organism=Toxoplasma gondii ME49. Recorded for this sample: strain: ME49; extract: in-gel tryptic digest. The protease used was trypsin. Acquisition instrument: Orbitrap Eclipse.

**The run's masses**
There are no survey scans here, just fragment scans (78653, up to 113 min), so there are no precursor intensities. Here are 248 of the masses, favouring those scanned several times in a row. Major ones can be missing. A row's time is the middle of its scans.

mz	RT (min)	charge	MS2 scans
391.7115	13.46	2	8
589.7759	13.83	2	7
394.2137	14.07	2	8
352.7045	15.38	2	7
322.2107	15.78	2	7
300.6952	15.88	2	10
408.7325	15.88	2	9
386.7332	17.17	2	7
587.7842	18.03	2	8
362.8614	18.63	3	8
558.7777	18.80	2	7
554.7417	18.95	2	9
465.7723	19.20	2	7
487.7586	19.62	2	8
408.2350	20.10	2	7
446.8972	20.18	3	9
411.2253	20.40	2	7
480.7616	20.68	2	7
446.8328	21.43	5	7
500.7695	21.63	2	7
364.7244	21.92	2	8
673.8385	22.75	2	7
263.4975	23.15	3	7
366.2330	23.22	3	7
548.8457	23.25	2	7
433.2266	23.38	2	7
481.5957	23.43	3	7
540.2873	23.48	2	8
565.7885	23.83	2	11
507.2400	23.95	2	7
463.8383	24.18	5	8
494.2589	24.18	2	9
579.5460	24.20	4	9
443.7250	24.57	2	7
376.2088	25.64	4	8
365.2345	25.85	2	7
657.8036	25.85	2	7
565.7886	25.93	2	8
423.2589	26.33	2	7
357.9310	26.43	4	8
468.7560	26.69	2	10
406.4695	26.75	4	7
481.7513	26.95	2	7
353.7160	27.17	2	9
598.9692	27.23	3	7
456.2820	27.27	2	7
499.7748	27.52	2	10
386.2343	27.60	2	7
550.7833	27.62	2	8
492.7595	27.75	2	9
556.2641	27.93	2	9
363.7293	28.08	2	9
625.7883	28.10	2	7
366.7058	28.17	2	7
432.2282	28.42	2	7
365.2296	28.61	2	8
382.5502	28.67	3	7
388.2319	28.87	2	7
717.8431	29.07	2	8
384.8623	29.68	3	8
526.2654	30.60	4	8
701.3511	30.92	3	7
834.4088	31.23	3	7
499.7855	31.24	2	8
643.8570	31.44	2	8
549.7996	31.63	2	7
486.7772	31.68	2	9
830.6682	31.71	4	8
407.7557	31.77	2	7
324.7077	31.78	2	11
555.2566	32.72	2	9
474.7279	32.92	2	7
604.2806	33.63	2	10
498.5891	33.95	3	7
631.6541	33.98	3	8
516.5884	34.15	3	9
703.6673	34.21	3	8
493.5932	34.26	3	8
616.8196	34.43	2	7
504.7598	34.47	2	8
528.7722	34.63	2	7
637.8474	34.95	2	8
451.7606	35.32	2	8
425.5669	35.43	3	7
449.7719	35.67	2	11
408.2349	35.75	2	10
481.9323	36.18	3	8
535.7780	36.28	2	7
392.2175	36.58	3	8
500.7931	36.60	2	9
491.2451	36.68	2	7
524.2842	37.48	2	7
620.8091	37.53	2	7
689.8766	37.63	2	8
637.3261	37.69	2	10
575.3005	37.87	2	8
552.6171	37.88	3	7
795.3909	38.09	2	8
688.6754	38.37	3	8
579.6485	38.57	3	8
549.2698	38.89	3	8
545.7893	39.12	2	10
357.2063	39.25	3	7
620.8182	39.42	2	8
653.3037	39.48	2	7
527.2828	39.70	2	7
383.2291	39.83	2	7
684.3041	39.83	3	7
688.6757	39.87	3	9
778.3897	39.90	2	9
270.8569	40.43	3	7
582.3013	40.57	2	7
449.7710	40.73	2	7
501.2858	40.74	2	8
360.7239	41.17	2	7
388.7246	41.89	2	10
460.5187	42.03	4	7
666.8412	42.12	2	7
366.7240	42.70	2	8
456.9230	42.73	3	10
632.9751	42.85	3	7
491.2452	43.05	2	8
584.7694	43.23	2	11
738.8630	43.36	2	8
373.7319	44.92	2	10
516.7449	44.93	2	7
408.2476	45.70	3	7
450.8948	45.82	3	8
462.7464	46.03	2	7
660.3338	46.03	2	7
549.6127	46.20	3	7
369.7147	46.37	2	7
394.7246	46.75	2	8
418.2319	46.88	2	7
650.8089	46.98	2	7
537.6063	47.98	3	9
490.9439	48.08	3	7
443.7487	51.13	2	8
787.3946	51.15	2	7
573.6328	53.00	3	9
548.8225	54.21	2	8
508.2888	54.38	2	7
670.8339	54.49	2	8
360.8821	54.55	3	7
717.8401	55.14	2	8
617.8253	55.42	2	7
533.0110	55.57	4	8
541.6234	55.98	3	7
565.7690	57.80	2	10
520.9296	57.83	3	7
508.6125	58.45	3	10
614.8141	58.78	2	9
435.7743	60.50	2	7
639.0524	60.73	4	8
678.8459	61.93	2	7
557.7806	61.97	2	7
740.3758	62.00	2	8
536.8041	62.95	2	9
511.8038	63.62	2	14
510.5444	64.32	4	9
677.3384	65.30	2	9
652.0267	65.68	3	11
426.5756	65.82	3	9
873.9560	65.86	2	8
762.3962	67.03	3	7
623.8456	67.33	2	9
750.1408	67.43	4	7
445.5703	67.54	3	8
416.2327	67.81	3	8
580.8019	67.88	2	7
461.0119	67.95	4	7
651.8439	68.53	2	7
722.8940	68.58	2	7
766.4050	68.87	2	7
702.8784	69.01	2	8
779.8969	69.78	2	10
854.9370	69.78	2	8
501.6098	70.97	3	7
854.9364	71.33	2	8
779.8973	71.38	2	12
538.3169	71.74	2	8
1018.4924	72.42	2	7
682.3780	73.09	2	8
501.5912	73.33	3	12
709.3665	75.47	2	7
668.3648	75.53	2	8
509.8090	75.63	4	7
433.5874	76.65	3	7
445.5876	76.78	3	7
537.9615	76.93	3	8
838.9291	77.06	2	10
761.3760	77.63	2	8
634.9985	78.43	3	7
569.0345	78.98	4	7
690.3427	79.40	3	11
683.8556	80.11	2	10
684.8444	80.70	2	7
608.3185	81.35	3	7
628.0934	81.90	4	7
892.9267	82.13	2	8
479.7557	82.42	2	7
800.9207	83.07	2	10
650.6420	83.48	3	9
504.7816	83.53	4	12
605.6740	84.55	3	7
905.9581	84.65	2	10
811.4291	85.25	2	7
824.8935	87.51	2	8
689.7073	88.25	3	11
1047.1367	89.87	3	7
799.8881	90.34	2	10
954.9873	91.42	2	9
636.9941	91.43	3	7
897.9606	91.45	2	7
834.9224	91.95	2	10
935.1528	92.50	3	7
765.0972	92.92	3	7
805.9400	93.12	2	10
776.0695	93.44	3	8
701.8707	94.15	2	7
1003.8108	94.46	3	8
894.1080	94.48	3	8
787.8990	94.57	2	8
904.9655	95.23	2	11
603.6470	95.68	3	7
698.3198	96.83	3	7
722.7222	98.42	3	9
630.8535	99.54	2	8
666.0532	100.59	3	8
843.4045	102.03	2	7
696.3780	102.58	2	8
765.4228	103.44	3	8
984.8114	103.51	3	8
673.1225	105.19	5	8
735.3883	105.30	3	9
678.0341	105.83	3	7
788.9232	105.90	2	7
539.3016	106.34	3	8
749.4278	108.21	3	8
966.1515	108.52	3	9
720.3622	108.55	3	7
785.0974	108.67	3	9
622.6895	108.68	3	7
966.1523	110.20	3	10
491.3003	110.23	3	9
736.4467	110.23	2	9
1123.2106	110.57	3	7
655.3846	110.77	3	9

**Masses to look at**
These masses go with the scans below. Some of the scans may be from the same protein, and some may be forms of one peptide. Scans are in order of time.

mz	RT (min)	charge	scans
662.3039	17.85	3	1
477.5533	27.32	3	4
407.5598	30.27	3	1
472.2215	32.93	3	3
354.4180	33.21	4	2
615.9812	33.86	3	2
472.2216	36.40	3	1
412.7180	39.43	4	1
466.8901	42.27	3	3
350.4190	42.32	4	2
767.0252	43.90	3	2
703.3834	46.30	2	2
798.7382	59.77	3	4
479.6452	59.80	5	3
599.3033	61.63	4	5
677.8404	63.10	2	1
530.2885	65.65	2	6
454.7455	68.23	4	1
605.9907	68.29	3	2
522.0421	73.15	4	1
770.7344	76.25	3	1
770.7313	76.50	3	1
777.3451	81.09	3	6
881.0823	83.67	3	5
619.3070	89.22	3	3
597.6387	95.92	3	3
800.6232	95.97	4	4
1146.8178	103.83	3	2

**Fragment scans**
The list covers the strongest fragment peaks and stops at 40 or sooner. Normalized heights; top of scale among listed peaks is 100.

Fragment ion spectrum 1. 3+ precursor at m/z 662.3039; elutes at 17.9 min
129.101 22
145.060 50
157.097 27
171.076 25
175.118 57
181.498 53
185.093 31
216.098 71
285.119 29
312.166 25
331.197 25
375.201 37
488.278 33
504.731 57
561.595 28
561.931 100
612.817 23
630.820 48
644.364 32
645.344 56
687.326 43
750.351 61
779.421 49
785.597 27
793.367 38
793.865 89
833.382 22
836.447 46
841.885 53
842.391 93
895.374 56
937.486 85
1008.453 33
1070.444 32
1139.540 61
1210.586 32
Assignments: 175.118: y1, 375.201: y3, 488.278: y4, 779.421: y7, 836.447: y8, 937.486: y9, 1139.540: y11, 1210.586: y12, 793.367: y17++, 841.885: y18++, 145.060: b2, 216.098: b3, 833.382: y18-NH3++, 285.119: b4-H2O, 157.097: int(SP-CO), 185.093: int(SP), 842.391: y18++ M+1
Match: SGASPSGGSSASDTGPGHLAER
Chance of being right: 99%

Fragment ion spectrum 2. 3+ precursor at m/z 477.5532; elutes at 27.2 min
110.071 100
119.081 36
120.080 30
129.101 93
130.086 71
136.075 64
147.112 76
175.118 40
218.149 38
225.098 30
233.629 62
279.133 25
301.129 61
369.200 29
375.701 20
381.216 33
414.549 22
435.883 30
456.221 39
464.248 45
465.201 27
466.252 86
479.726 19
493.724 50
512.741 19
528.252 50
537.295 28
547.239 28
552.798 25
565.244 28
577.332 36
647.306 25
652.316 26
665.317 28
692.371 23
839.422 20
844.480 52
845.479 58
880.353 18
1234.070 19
Assignments: 147.112: y1, 218.149: y2, 381.216: y3, 528.252: y4, 129.101: y1-H2O, 130.086: y1-NH3, 464.248: y4-CH4SO, 577.332: y5-CH4SO, 456.221: p-CH4SO+++, 110.071: imm(H), 120.080: imm(F), 136.075: imm(Y)
Match: M(ox)DHKFDLM(ox)YAK
Chance of being right: 90%
Further peaks fit a co-eluting peptide: YHYTVIDAPGHR, 3+, precursor 476.91. Ions: 175.118: y1, 301.129: b2, 369.200: y3, 466.252: y4, 565.244: b4, 652.316: y6

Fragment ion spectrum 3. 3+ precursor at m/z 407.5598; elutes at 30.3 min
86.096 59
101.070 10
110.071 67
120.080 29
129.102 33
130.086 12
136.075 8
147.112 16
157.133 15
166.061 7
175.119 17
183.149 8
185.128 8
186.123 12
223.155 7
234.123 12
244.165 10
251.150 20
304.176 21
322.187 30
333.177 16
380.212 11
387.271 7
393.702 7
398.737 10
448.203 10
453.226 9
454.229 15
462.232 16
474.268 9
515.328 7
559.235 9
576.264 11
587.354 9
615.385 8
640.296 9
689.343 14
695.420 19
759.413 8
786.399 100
Assignments: 147.112: y1, 333.177: y3, 448.203: y4, 576.264: y5, 689.343: y6, 786.399: y7, 393.702: y7++, 462.232: y8++, 185.128: b2, 129.102: y1-H2O, 130.086: y1-NH3, 559.235: y5-NH3, 453.226: y8-H2O++, 157.133: a2, 223.155: int(LH-CO), 251.150: int(LH), 322.187: int(ALH), 454.229: int(PLQD), 640.296: int(PLQDGE), 86.096: imm(L/I), 101.070: imm(Q), 110.071: imm(H)
Match: IALHPLQDGEK
Chance of being right: 99%

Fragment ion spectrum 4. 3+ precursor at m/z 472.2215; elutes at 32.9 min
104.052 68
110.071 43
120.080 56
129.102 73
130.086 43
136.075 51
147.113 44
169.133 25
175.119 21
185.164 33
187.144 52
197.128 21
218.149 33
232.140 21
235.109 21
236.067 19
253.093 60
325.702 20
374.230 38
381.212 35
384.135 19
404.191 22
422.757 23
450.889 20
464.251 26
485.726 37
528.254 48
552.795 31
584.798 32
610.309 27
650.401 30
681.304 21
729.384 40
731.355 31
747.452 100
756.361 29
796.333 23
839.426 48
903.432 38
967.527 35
Relative to scan 2, the neutral mass is about 16.00 Da lighter. Shared peaks include that scan's y1, y2, y3 and y4.
Assignments: 147.113: y1, 218.149: y2, 381.212: y3, 528.254: y4, 756.361: y6, 903.432: y7, 584.798: y9++, 384.135: b3, 129.102: y1-H2O, 130.086: y1-NH3, 464.251: y4-CH4SO, 967.527: y8-CH4SO, 552.795: y9-CH4SO++, 450.889: p-CH4SO+++, 104.052: imm(M), 110.071: imm(H), 120.080: imm(F), 136.075: imm(Y)
Match: MDHKFDLM(ox)YAK
Chance of being right: 99%

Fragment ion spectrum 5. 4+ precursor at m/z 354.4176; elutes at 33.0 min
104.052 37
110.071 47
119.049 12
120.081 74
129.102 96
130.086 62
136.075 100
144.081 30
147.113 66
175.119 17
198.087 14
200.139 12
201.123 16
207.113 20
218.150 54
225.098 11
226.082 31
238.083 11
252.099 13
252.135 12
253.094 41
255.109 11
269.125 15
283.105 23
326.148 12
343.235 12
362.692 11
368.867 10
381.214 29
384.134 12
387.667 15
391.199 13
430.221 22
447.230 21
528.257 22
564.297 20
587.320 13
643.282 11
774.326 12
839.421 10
The same neutral mass as scan 4, in a different charge state and at about the same time. The peaks in common include scan 4's b3, y1, y2 and y3.
Assignments: 147.113: y1, 218.150: y2, 381.214: y3, 384.134: b3, 774.326: b6, 387.667: b6++, 129.102: y1-H2O, 130.086: y1-NH3, 200.139: y2-H2O, 201.123: y2-NH3, 225.098: int(DH-CO), 253.094: int(DH), 391.199: int(KFD), 528.257: int(DHKF), 104.052: imm(M), 110.071: imm(H), 120.081: imm(F), 136.075: imm(Y)
Match: MDHKFDLM(ox)YAK
Chance of being right: 99%

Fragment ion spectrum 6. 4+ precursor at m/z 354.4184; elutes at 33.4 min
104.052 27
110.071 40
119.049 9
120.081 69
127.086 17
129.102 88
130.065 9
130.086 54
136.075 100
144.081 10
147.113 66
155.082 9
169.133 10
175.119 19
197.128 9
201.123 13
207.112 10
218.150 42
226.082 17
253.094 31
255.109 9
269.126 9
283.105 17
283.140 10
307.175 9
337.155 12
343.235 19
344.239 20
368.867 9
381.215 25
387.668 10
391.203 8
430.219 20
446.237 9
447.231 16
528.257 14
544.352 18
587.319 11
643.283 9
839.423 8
Same neutral mass as scan 4, in a different charge state and at about the same time. Shared peaks include that scan's y1, y2, y3 and y4.
Assignments: 147.113: y1, 218.150: y2, 381.215: y3, 528.257: y4, 387.668: b6++, 129.102: y1-H2O, 130.086: y1-NH3, 201.123: y2-NH3, 253.094: int(DH), 104.052: imm(M), 110.071: imm(H), 120.081: imm(F), 136.075: imm(Y)
Match: MDHKFDLM(ox)YAK
Chance of being right: 98%

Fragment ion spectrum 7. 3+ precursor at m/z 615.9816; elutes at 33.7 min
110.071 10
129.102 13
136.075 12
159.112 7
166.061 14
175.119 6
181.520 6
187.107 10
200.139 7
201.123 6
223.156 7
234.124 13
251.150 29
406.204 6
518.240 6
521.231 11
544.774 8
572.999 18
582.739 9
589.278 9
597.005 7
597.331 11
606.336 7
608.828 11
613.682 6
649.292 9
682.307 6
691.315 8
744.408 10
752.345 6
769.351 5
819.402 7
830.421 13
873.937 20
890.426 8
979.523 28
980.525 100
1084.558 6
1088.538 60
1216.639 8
Assignments: 175.119: y1, 406.204: y4, 521.231: y5, 649.292: y6, 819.402: y8, 890.426: y9, 1088.538: y11, 544.774: y11++, 1216.639: y12, 608.828: y12++, 744.408: y15++, 830.421: y17++, 873.937: y18++, 187.107: b2, 1084.558: b12, 159.112: a2
Match: VSGDSLAKPTAGLQDSSGR
Chance of being right: 99%

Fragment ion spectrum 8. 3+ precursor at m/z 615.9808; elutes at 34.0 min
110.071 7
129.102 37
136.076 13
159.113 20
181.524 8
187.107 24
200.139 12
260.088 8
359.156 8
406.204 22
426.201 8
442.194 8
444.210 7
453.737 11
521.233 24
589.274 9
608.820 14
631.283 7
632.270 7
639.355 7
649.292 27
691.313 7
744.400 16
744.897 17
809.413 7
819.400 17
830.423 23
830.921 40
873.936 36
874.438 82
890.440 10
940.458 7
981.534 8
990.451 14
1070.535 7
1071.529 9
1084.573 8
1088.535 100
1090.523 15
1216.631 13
Same precursor as scan 7 and at about the same time. The peaks in common include that scan's y8, y9, y11, y12, y12++, y15++, y17++ and y18++.
Assignments: 406.204: y4, 521.233: y5, 649.292: y6, 819.400: y8, 890.440: y9, 1088.535: y11, 1216.631: y12, 608.820: y12++, 744.400: y15++, 830.423: y17++, 873.936: y18++, 187.107: b2, 359.156: b4, 1084.573: b12, 631.283: y6-H2O, 632.270: y6-NH3, 1070.535: y11-H2O, 159.113: a2, 200.139: int(AK), 260.088: int(SGD), 444.210: int(LQDS), 744.897: y15++ M+1, 830.921: y17++ M+1, 1071.529: y11-H2O M+1
Match: VSGDSLAKPTAGLQDSSGR
Chance of being right: 99%

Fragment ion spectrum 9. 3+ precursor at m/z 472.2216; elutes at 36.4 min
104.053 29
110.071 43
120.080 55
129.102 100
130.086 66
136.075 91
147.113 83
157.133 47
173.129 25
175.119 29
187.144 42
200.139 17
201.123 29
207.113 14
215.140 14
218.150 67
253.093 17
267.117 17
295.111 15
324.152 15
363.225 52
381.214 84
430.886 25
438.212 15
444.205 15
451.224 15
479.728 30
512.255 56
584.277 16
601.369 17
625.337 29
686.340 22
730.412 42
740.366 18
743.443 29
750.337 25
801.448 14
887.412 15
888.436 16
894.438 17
Same precursor as scan 4, but 3 min later. A modification may sit on another residue here, which would move the fragments between the two sites. Recurring here: that scan's y1, y2 and y3.
Assignments: 147.113: y1, 218.150: y2, 381.214: y3, 512.255: y4, 625.337: y5, 740.366: y6, 129.102: y1-H2O, 130.086: y1-NH3, 200.139: y2-H2O, 201.123: y2-NH3, 253.093: int(DH), 267.117: int(MY-CO), 295.111: int(MY), 104.053: imm(M), 110.071: imm(H), 120.080: imm(F), 136.075: imm(Y)
Match: M(ox)DHKFDLMYAK
Chance of being right: 99%

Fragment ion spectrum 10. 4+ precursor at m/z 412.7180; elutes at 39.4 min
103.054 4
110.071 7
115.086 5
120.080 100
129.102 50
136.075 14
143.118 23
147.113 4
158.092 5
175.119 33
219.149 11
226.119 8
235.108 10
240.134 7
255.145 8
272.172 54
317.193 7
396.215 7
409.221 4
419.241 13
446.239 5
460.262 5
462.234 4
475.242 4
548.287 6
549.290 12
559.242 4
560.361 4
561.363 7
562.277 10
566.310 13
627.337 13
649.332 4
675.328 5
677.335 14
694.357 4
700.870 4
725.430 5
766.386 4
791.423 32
Assignments: 175.119: y1, 272.172: y2, 419.241: y3, 566.310: y4, 791.423: y6, 396.215: y6++, 460.262: y7++, 675.328: y11++, 158.092: y1-NH3, 255.145: y2-NH3, 143.118: a2, 226.119: int(PQ), 120.080: imm(F)
Match: GLKEDGEKPQFFPR
Chance of being right: 99%

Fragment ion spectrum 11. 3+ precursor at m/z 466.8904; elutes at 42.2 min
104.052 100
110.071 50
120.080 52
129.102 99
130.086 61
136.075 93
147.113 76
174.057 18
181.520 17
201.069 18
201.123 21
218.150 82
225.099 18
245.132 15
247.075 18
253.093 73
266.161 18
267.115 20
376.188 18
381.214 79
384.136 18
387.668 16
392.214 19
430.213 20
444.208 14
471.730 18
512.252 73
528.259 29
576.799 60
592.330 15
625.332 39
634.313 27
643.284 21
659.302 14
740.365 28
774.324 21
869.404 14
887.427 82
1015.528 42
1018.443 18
Relative to scan 5, the neutral mass is about 15.99 Da lighter. Shared peaks include that scan's b3, b6, b6++, y1, y2 and y3.
Assignments: 147.113: y1, 218.150: y2, 381.214: y3, 512.252: y4, 625.332: y5, 740.365: y6, 887.427: y7, 1015.528: y8, 576.799: y9++, 634.313: y10++, 247.075: b2, 384.136: b3, 659.302: b5, 774.324: b6, 387.668: b6++, 444.208: b7++, 1018.443: b8, 129.102: y1-H2O, 130.086: y1-NH3, 201.123: y2-NH3, 869.404: b7-H2O, 225.099: int(DH-CO), 245.132: int(LM), 253.093: int(DH), 266.161: int(HK), 376.188: int(FDL), 528.259: int(DHKF), 104.052: imm(M), 110.071: imm(H), 120.080: imm(F), 136.075: imm(Y)
Match: MDHKFDLMYAK
Chance of being right: 99%

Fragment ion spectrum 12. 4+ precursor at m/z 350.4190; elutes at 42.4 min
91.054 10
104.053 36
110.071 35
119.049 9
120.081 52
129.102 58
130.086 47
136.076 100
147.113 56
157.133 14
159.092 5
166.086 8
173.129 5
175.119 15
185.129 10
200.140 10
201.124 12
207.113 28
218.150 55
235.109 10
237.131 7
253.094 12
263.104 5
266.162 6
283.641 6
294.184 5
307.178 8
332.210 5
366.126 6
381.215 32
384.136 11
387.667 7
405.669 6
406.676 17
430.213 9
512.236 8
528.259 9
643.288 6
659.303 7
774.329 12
The same neutral mass as scan 11, at another charge and at about the same time. Recurring here: scan 11's b3, b5, b6, b6++, y1, y2 and y3.
Assignments: 147.113: y1, 218.150: y2, 381.215: y3, 384.136: b3, 512.236: b4, 659.303: b5, 774.329: b6, 387.667: b6++, 129.102: y1-H2O, 130.086: y1-NH3, 200.140: y2-H2O, 201.124: y2-NH3, 366.126: b3-H2O, 207.113: int(YA-CO), 235.109: int(YA), 253.094: int(DH), 263.104: int(FD), 266.162: int(HK), 528.259: int(DHKF), 104.053: imm(M), 110.071: imm(H), 120.081: imm(F), 136.076: imm(Y)
Match: MDHKFDLMYAK
Chance of being right: 99%

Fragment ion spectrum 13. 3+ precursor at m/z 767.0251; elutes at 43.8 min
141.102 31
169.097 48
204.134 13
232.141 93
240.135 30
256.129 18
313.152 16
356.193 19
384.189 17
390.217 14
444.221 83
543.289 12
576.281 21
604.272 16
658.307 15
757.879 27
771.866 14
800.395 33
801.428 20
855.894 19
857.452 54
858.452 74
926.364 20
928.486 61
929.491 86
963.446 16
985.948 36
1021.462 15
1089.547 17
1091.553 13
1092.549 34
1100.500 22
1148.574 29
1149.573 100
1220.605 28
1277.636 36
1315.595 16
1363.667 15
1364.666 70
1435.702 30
Assignments: 204.134: y2, 390.217: y3, 963.446: y8, 1100.500: y9, 1315.595: y11, 658.307: y11++, 771.866: y14++, 985.948: y19++, 1021.462: y20++, 855.894: y16-NH3++, 169.097: b2-H2O, 240.135: b3-H2O
Match: VSAAGGEQGAGVSQHTVEDEWGK
Chance of being right: 90%
Further peaks fit a co-eluting peptide: PASGAGYAGGSIVPDGR, 2+, precursor 766.38. Ions: 232.141: y2, 256.129: b3, 313.152: b4, 384.189: b5, 444.221: y4, 543.289: y5, 604.272: b7, 857.452: y9, 928.486: y10, 1091.553: y11, 1148.574: y12, 1363.667: y15

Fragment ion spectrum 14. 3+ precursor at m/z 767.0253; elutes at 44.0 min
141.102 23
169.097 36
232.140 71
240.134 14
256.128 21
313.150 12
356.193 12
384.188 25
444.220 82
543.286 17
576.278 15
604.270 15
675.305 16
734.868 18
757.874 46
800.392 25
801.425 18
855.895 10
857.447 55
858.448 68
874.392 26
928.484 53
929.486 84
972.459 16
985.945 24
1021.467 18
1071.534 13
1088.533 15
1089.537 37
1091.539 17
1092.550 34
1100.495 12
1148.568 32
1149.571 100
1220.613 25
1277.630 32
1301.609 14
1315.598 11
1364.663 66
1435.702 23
The same precursor as scan 13 and at about the same time. Shared peaks include scan 13's y9, y11, y19++ and y20++.
Assignments: 1100.495: y9, 1315.598: y11, 985.945: y19++, 1021.467: y20++, 855.895: y16-NH3++, 169.097: b2-H2O, 240.134: b3-H2O
Match: VSAAGGEQGAGVSQHTVEDEWGK
Chance of being right: 60%
Also possible: other (prob. 40%)
Further peaks fit a co-eluting peptide: PASGAGYAGGSIVPDGR, 2+, precursor 766.38. Ions: 232.140: y2, 256.128: b3, 313.150: b4, 384.188: b5, 444.220: y4, 543.286: y5, 604.270: b7, 675.305: b8, 857.447: y9, 928.484: y10, 1088.533: b13, 1148.568: y12

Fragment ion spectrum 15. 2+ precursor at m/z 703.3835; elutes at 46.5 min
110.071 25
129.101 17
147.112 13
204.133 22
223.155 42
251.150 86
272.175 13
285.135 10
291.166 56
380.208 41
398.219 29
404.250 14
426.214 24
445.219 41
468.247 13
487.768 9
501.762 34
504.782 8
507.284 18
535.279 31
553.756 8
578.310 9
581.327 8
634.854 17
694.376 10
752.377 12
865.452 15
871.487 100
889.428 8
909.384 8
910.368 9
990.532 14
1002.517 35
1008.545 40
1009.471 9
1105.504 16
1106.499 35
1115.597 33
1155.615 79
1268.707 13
Assignments: 147.112: y1, 204.133: y2, 291.166: y3, 404.250: y4, 871.487: y8, 1008.545: y9, 504.782: y9++, 1155.615: y10, 578.310: y10++, 1268.707: y11, 634.854: y11++, 251.150: b2, 398.219: b3, 535.279: b4, 889.428: b7, 445.219: b7++, 1002.517: b8, 501.762: b8++, 1115.597: b9, 129.101: y1-H2O, 990.532: y9-H2O, 380.208: b3-H2O, 223.155: a2, 507.284: a4, 694.376: p-H2O++, 285.135: int(FH), 468.247: int(PEQL), 581.327: int(PEQLI), 110.071: imm(H)
Match: HLFHPEQLISGK
Chance of being right: 99%

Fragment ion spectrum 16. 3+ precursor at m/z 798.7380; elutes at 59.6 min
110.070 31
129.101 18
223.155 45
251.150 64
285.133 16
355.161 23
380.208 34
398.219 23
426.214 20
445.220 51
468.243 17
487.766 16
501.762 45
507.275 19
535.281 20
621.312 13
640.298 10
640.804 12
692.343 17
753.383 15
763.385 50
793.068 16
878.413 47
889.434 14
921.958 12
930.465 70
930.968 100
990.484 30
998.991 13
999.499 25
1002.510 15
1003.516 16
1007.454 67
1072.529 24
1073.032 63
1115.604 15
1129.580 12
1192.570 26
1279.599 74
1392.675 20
Compared with scan 15, the neutral mass is about 988.44 Da heavier. Recurring here: scan 15's b2, b3, b4, b7, b7++, b8, b8++ and b9. Moved by the same mass, divided by the ion's charge: that scan's y2 to 1192.570 (y11 here), y3 to 1279.599 (y12 here), y4 to 1392.675 (y13 here), y9++ to 998.991 (y18++ here), y10++ to 1072.529 (y19++ here).
Assignments: 507.275: y4, 621.312: y5, 692.343: y6, 763.385: y7, 878.413: y8, 1007.454: y9, 1192.570: y11, 1279.599: y12, 640.298: y12++, 1392.675: y13, 753.383: y14++, 930.465: y17++, 998.991: y18++, 1072.529: y19++, 251.150: b2, 398.219: b3, 535.281: b4, 889.434: b7, 445.220: b7++, 1002.510: b8, 501.762: b8++, 1115.604: b9, 921.958: y17-NH3++, 990.484: y18-NH3++, 380.208: b3-H2O, 223.155: a2, 793.068: p-NH3+++, 285.133: int(FH), 355.161: int(PEQ), 468.243: int(PEQL), 110.070: imm(H), 640.804: y12++ M+1, 930.968: y17++ M+1, 999.499: y18++ M+1, 1003.516: b8 M+1
Match: HLFHPEQLISGKEDAANNFAR
Chance of being right: 99%

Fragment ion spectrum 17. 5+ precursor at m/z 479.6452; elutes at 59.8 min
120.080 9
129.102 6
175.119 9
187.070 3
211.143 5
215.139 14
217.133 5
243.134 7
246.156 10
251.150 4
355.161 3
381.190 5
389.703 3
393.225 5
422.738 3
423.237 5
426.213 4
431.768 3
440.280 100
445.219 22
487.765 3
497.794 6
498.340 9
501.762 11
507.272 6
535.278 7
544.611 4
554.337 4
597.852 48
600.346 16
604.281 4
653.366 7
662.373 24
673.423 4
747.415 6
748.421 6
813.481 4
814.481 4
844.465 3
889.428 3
The same neutral mass as scan 16, at another charge and at about the same time. Recurring here: scan 16's b2, b4, b7, b7++, b8++ and y4.
Assignments: 175.119: y1, 246.156: y2, 393.225: y3, 507.272: y4, 251.150: b2, 535.278: b4, 381.190: b6++, 889.428: b7, 445.219: b7++, 501.762: b8++, 544.611: b14+++, 604.281: y5-NH3, 355.161: int(PEQ), 120.080: imm(F)
Match: HLFHPEQLISGKEDAANNFAR
Chance of being right: 99%

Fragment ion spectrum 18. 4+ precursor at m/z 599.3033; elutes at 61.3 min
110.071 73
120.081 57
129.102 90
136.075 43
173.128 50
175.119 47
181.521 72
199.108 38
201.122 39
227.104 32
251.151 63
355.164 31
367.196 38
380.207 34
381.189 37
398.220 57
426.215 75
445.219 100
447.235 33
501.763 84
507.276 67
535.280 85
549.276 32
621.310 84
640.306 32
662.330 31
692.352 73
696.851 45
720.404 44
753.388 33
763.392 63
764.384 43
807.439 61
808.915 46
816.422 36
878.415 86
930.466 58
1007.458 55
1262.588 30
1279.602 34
Same neutral mass as scan 17, in a different charge state. Shared peaks include scan 17's b2, b4, b6++, b7++, b8++, y1 and y4.
Assignments: 175.119: y1, 507.276: y4, 621.310: y5, 692.352: y6, 763.392: y7, 878.415: y8, 1007.458: y9, 1279.602: y12, 640.306: y12++, 696.851: y13++, 753.388: y14++, 930.466: y17++, 251.151: b2, 398.220: b3, 535.280: b4, 381.189: b6++, 445.219: b7++, 501.763: b8++, 816.422: b14++, 1262.588: y12-NH3, 808.915: y15-NH3++, 380.207: b3-H2O, 173.128: int(IS-CO), 199.108: int(PE-CO), 201.122: int(IS), 227.104: int(PE), 355.164: int(PEQ), 110.071: imm(H), 120.081: imm(F)
Match: HLFHPEQLISGKEDAANNFAR
Chance of being right: 99%

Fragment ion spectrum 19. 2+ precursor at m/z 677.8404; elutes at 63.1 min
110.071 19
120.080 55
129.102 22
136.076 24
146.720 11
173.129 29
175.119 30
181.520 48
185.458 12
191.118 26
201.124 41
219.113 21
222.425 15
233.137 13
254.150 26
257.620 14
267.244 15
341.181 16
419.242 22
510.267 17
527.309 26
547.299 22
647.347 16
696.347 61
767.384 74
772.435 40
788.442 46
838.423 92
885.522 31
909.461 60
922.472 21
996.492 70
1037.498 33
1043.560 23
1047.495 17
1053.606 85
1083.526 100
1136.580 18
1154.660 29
Assignments: 175.119: y1, 510.267: y4, 696.347: y5, 767.384: y6, 838.423: y7, 909.461: y8, 996.492: y9, 1083.526: y10, 254.150: b3-H2O, 341.181: b4-H2O, 173.129: int(SL-CO), 201.124: int(SL), 136.076: imm(Y)
Match: ASLSSAAAWYATR
Chance of being right: 99%

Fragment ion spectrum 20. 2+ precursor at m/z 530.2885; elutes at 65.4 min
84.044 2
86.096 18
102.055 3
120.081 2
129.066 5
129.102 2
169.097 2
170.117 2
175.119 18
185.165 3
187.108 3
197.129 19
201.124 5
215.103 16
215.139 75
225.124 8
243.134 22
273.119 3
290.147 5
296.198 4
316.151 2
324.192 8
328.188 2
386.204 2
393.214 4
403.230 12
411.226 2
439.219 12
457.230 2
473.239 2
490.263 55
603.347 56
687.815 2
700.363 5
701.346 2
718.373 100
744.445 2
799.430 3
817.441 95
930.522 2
Assignments: 175.119: y1, 290.147: y2, 403.230: y3, 490.263: y4, 603.347: y5, 718.373: y6, 817.441: y7, 930.522: y8, 243.134: b2, 457.230: b4, 273.119: y2-NH3, 386.204: y3-NH3, 473.239: y4-NH3, 700.363: y6-H2O, 701.346: y6-NH3, 799.430: y7-H2O, 225.124: b2-H2O, 324.192: b3-H2O, 439.219: b4-H2O, 102.055: a1, 215.139: a2, 187.108: int(VD-CO), 201.124: int(LS), 215.103: int(VD), 316.151: int(DLS), 328.188: int(IVD), 84.044: imm(E-H2O), 86.096: imm(L/I)
Match: EIVDLSLDR
Chance of being right: 99%

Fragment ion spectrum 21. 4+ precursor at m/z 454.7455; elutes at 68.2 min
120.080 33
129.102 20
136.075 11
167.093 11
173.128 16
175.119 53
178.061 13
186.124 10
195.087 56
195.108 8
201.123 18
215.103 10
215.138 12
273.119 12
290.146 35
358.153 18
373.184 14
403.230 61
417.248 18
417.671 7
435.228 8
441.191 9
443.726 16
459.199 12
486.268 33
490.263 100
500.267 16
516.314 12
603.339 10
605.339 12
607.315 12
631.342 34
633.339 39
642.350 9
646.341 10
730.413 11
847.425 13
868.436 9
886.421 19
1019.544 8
Relative to scan 20, this peptide measures about 756.39 Da heavier. Recurring here: scan 20's y1, y2, y3 and y4.
Assignments: 175.119: y1, 290.146: y2, 403.230: y3, 490.263: y4, 195.087: b2, 358.153: b3, 459.199: b4, 443.726: b8++, 500.267: b9++, 607.315: b11++, 273.119: y2-NH3, 441.191: b4-H2O, 868.436: b8-H2O, 167.093: a2, 173.128: int(LS-CO), 186.124: int(GK), 201.123: int(LS), 215.103: int(VD), 215.138: int(TI), 136.075: imm(Y)
Match: GHYTIGKEIVDLSLDR
Chance of being right: 99%

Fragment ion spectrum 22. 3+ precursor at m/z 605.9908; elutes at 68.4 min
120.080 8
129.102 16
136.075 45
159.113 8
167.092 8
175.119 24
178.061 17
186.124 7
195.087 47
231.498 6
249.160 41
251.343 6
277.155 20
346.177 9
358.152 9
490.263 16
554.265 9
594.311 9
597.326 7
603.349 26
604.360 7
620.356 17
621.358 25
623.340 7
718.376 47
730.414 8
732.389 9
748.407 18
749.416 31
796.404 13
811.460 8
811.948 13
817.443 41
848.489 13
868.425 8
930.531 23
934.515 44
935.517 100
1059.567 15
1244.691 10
Same neutral mass as scan 21, in a different charge state and at about the same time. Recurring here: scan 21's b2, b3, y1 and y4.
Assignments: 175.119: y1, 490.263: y4, 603.349: y5, 718.376: y6, 817.443: y7, 930.531: y8, 1059.567: y9, 1244.691: y11, 195.087: b2, 358.152: b3, 554.265: b5-H2O, 868.425: b8-H2O, 167.092: a2, 186.124: int(GK), 136.075: imm(Y)
Match: GHYTIGKEIVDLSLDR
Chance of being right: 99%

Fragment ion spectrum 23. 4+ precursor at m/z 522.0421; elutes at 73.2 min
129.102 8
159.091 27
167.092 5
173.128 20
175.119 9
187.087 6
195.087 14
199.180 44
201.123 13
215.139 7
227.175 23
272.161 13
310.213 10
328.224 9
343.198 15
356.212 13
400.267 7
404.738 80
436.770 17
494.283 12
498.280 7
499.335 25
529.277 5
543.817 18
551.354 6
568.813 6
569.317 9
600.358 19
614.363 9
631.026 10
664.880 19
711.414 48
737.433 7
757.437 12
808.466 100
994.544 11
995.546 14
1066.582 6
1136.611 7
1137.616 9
Assignments: 175.119: y1, 436.770: y7++, 494.283: y8++, 543.817: y9++, 600.358: y10++, 664.880: y11++, 757.437: y13++, 631.026: y16+++, 195.087: b2, 167.092: a2
Match: GHYTIGKEIVDLSLDRIR
Chance of being right: 90%

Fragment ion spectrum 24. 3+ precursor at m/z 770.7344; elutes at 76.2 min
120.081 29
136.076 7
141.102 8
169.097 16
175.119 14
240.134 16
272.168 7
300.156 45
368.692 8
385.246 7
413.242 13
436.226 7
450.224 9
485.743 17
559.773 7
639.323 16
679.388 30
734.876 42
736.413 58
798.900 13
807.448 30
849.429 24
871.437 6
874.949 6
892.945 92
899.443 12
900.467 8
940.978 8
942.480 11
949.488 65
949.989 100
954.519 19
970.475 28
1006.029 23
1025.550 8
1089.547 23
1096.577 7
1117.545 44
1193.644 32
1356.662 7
Assignments: 175.119: y1, 272.168: y2, 679.388: y7, 736.413: y8, 807.448: y9, 954.519: y10, 1025.550: y11, 1096.577: y12, 1193.644: y13, 900.467: y19++, 639.323: b7, 368.692: b8++, 899.443: b9, 450.224: b9++, 970.475: b10, 485.743: b10++, 1117.545: b11, 1356.662: b14, 942.480: a10, 1089.547: a11, 141.102: int(AP-CO), 169.097: int(AP), 240.134: int(APA), 120.081: imm(F), 136.076: imm(Y)
Match: RGEAPAGPYAFPAAFAGPAPAAPR
Chance of being right: 99%

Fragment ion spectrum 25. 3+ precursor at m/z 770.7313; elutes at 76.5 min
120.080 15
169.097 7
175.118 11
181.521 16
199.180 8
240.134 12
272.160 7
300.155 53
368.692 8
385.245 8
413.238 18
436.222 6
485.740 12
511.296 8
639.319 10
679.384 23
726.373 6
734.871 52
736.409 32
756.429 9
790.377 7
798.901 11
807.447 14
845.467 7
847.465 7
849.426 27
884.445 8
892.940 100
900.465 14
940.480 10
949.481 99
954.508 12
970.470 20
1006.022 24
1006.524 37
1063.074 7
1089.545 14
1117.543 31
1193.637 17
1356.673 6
The same precursor as scan 24 and at about the same time. The peaks in common include scan 24's b11, b14, y1, y7, y8, y9, y10 and y13.
Assignments: 175.118: y1, 511.296: y5, 679.384: y7, 736.409: y8, 807.447: y9, 954.508: y10, 1193.637: y13, 639.319: b7, 368.692: b8++, 970.470: b10, 485.740: b10++, 1117.543: b11, 1356.673: b14, 940.480: y20-NH3++, 1089.545: a11, 240.134: int(APA), 120.080: imm(F)
Match: RGEAPAGPYAFPAAFAGPAPAAPR
Chance of being right: 90%

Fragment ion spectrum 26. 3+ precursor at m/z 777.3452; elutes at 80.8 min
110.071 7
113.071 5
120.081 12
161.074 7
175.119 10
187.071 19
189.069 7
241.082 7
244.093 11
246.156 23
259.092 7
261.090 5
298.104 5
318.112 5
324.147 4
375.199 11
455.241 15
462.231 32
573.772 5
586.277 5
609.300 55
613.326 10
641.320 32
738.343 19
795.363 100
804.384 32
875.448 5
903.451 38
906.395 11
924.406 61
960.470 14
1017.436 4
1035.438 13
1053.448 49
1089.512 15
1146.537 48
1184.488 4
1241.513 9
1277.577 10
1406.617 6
Assignments: 175.119: y1, 246.156: y2, 375.199: y3, 462.231: y4, 609.300: y5, 738.343: y6, 795.363: y7, 924.406: y8, 1053.448: y9, 1184.488: y10, 1241.513: y11, 455.241: b4, 641.320: b5, 804.384: b6, 903.451: b7, 960.470: b8, 1089.512: b9, 1146.537: b10, 573.772: b10++, 1277.577: b11, 1406.617: b12, 906.395: y8-H2O, 1035.438: y9-H2O, 613.326: a5, 161.074: int(GM-CO), 187.071: int(GE), 189.069: int(GM), 241.082: int(EE-H2O), 244.093: int(GEG), 259.092: int(EE), 261.090: int(ME), 318.112: int(EGM), 324.147: int(HW), 586.277: int(VHWY), 110.071: imm(H), 120.081: imm(F)
Match: AFVHWYVGEGMEEGEFSEAR
Chance of being right: 99%

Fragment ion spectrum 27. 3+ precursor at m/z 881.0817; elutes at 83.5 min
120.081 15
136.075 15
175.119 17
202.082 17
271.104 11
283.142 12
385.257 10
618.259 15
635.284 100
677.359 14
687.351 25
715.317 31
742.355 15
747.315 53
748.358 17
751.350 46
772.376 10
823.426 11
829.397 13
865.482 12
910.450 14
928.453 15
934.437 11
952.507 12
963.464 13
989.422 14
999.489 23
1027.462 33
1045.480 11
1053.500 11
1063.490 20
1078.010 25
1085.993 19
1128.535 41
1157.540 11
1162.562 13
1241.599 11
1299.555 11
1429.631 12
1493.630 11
Assignments: 751.350: y7, 1027.462: y9, 742.355: b6, 829.397: b7, 928.453: b8, 999.489: b9, 1128.535: b10, 772.376: b14++, 687.351: y7-CH4SO, 963.464: y9-CH4SO, 748.358: y14-H2O++, 910.450: b8-H2O, 120.081: imm(F), 136.075: imm(Y)
Match: AYHEQLSVAEITNSAFEPASM(ox)MAK
Chance of being right: 45%
Also possible: AYHEQLSVAEITNSAFEPASMM(ox)AK (prob. 45%)
These differ only in where the modification sits.

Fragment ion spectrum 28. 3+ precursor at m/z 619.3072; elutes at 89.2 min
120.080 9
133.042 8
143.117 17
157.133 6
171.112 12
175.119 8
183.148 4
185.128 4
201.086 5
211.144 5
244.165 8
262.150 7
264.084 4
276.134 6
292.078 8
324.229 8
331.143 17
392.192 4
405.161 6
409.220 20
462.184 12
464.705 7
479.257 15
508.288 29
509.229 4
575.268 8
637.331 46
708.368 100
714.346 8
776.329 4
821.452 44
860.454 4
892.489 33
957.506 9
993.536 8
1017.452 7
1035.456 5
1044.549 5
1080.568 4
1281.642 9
Assignments: 175.119: y1, 262.150: y2, 409.220: y3, 508.288: y4, 637.331: y5, 708.368: y6, 821.452: y7, 892.489: y8, 993.536: y9, 1080.568: y10, 1281.642: y12, 171.112: b2, 331.143: b3, 462.184: b4, 575.268: b5, 1035.456: b10, 392.192: y3-NH3, 1017.452: b10-H2O, 143.117: a2, 157.133: int(AI-CO), 185.128: int(AI), 201.086: int(AE), 264.084: int(C(cam)M-CO), 292.078: int(C(cam)M), 405.161: int(C(cam)MI), 120.080: imm(F), 133.042: imm(C(cam))
Match: AVC(cam)MISNSTAIAEVFSR
Chance of being right: 99%

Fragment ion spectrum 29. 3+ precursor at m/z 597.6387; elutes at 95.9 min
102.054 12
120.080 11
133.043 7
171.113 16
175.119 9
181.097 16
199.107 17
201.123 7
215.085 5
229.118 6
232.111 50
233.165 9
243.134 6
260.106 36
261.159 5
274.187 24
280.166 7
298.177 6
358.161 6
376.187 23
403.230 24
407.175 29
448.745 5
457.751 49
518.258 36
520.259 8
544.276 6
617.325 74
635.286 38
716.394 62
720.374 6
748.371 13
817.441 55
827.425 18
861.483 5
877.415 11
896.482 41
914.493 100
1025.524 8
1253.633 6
Assignments: 175.119: y1, 274.187: y2, 403.230: y3, 518.258: y4, 617.325: y5, 716.394: y6, 817.441: y7, 914.493: y8, 457.751: y8++, 260.106: b2, 407.175: b3, 520.259: b4, 635.286: b5, 748.371: b6, 877.415: b7, 896.482: y8-H2O, 448.745: y8-H2O++, 1025.524: y9-H2O, 1253.633: y11-H2O, 133.043: a1, 232.111: a2, 720.374: a6, 171.113: int(PT-CO), 181.097: int(PT-H2O), 199.107: int(PT), 201.123: int(TV), 229.118: int(LD), 233.165: int(FL-CO), 243.134: int(LE), 261.159: int(FL), 280.166: int(PTV-H2O), 298.177: int(PTV), 358.161: int(DLE), 376.187: int(FLD), 102.054: imm(E), 120.080: imm(F)
Match: C(cam)VFLDLEPTVVDEVR
Chance of being right: 99%

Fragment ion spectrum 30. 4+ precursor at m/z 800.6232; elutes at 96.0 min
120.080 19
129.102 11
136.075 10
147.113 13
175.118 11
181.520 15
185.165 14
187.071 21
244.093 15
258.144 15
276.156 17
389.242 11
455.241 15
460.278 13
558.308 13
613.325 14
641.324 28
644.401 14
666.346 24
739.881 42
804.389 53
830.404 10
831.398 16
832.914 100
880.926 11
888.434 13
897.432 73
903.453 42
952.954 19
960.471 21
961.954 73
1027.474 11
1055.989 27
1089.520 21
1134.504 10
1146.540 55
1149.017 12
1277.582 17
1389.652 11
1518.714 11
Compared with scan 26, the neutral mass is about 869.45 Da heavier. Recurring here: that scan's b4, b5, b6, b7, b8, b9, b10 and b11.
Assignments: 147.113: y1, 276.156: y2, 389.242: y3, 460.278: y4, 644.401: y6, 558.308: y10++, 666.346: y12++, 739.881: y13++, 832.914: y15++, 897.432: y16++, 961.954: y17++, 1027.474: y18++, 1055.989: y19++, 1149.017: y21++, 455.241: b4, 641.324: b5, 804.389: b6, 903.453: b7, 960.471: b8, 1089.520: b9, 1146.540: b10, 1277.582: b11, 129.102: y1-H2O, 258.144: y2-H2O, 888.434: y16-H2O++, 952.954: y17-H2O++, 613.325: a5, 187.071: int(GE), 244.093: int(GEG), 120.080: imm(F), 136.075: imm(Y)
Match: AFVHWYVGEGMEEGEFSEAREDLAALEK
Chance of being right: 99%

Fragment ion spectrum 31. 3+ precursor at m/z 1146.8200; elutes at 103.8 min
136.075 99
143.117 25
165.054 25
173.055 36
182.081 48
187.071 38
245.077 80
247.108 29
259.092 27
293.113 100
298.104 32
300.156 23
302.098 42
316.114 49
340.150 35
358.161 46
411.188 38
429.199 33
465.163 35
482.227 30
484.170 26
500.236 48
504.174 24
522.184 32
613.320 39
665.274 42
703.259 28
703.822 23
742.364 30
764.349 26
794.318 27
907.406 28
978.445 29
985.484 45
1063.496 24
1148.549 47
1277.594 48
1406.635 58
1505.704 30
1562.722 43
Assignments: 182.081: y1, 703.259: y6, 245.077: b2, 358.161: b3, 429.199: b4, 500.236: b5, 613.320: b6, 742.364: b7, 985.484: b9, 1148.549: b10, 1277.594: b11, 1406.635: b12, 703.822: b12++, 1505.704: b13, 1562.722: b14, 293.113: y2-H2O, 465.163: y4-H2O, 340.150: b3-H2O, 411.188: b4-H2O, 482.227: b5-H2O, 173.055: int(GD), 187.071: int(EG), 259.092: int(EE), 298.104: int(EGE-H2O), 300.156: int(DLA), 302.098: int(GDE), 316.114: int(EGE), 136.075: imm(Y)
Match: EDLAALEKDYEEVGIETAEGEGEEEGYGDEY
Chance of being right: 90%

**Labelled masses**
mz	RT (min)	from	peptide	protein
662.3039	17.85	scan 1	SGASPSGGSSASDTGPGHLAER	Uncharacterized protein (S8F059)
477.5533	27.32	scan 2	M(ox)DHKFDLM(ox)YAK	Tubulin alpha chain (P10873)
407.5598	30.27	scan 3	IALHPLQDGEK	Uncharacterized protein (S8F059)
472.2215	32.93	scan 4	MDHKFDLM(ox)YAK	Tubulin alpha chain (P10873)
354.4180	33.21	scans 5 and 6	MDHKFDLM(ox)YAK	Tubulin alpha chain (P10873)
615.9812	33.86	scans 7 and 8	VSGDSLAKPTAGLQDSSGR	Uncharacterized protein (S8F059)
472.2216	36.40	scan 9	M(ox)DHKFDLMYAK	Tubulin alpha chain (P10873)
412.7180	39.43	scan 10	GLKEDGEKPQFFPR	Uncharacterized protein (S8F059)
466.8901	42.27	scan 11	MDHKFDLMYAK	Tubulin alpha chain (P10873)
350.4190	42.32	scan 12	MDHKFDLMYAK	Tubulin alpha chain (P10873)
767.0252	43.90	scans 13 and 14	VSAAGGEQGAGVSQHTVEDEWGK	Uncharacterized protein (S8F059)
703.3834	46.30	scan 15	HLFHPEQLISGK	Tubulin alpha chain (P10873)
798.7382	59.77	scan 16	HLFHPEQLISGKEDAANNFAR	Tubulin alpha chain (P10873)
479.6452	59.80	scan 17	HLFHPEQLISGKEDAANNFAR	Tubulin alpha chain (P10873)
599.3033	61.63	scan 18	HLFHPEQLISGKEDAANNFAR	Tubulin alpha chain (P10873)
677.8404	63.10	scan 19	ASLSSAAAWYATR	Uncharacterized protein (S8F059)
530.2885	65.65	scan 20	EIVDLSLDR	Tubulin alpha chain (P10873)
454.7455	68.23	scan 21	GHYTIGKEIVDLSLDR	Tubulin alpha chain (P10873)
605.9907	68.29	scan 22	GHYTIGKEIVDLSLDR	Tubulin alpha chain (P10873)
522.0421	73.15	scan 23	GHYTIGKEIVDLSLDRIR	Tubulin alpha chain (P10873)
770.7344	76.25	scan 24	RGEAPAGPYAFPAAFAGPAPAAPR	Uncharacterized protein (S8F059)
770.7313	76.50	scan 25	RGEAPAGPYAFPAAFAGPAPAAPR	Uncharacterized protein (S8F059)
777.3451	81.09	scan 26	AFVHWYVGEGMEEGEFSEAR	Tubulin alpha chain (P10873)
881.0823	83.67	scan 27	AYHEQLSVAEITNSAFEPASM(ox)MAK (site uncertain)	Tubulin alpha chain (P10873)
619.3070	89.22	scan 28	AVC(cam)MISNSTAIAEVFSR	Tubulin alpha chain (P10873)
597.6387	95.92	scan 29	C(cam)VFLDLEPTVVDEVR	Tubulin alpha chain (P10873)
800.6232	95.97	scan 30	AFVHWYVGEGMEEGEFSEAREDLAALEK	Tubulin alpha chain (P10873)
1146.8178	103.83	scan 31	EDLAALEKDYEEVGIETAEGEGEEEGYGDEY	Tubulin alpha chain (P10873)

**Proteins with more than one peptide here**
- Scans 1, 3, 7, 8, 10, 13, 19, 24 and 25: 7 peptides of Uncharacterized protein (TGME49_229790, S8F059). These scans cover residues 133-151, 191-212, 414-426, 509-519, 523-545, 599-612 and 915-938 of its 1090 residues. Scan 14 may belong here too.
- Scans 2, 4, 5, 6, 9, 11, 12, 15, 16, 17, 18, 20, 21, 22, 23, 26, 27, 28, 29, 30 and 31: 12 peptides of Tubulin alpha chain (P10873). These scans cover residues 65-79, 85-123, 281-304, 374-401 and 403-453 of its 453 residues.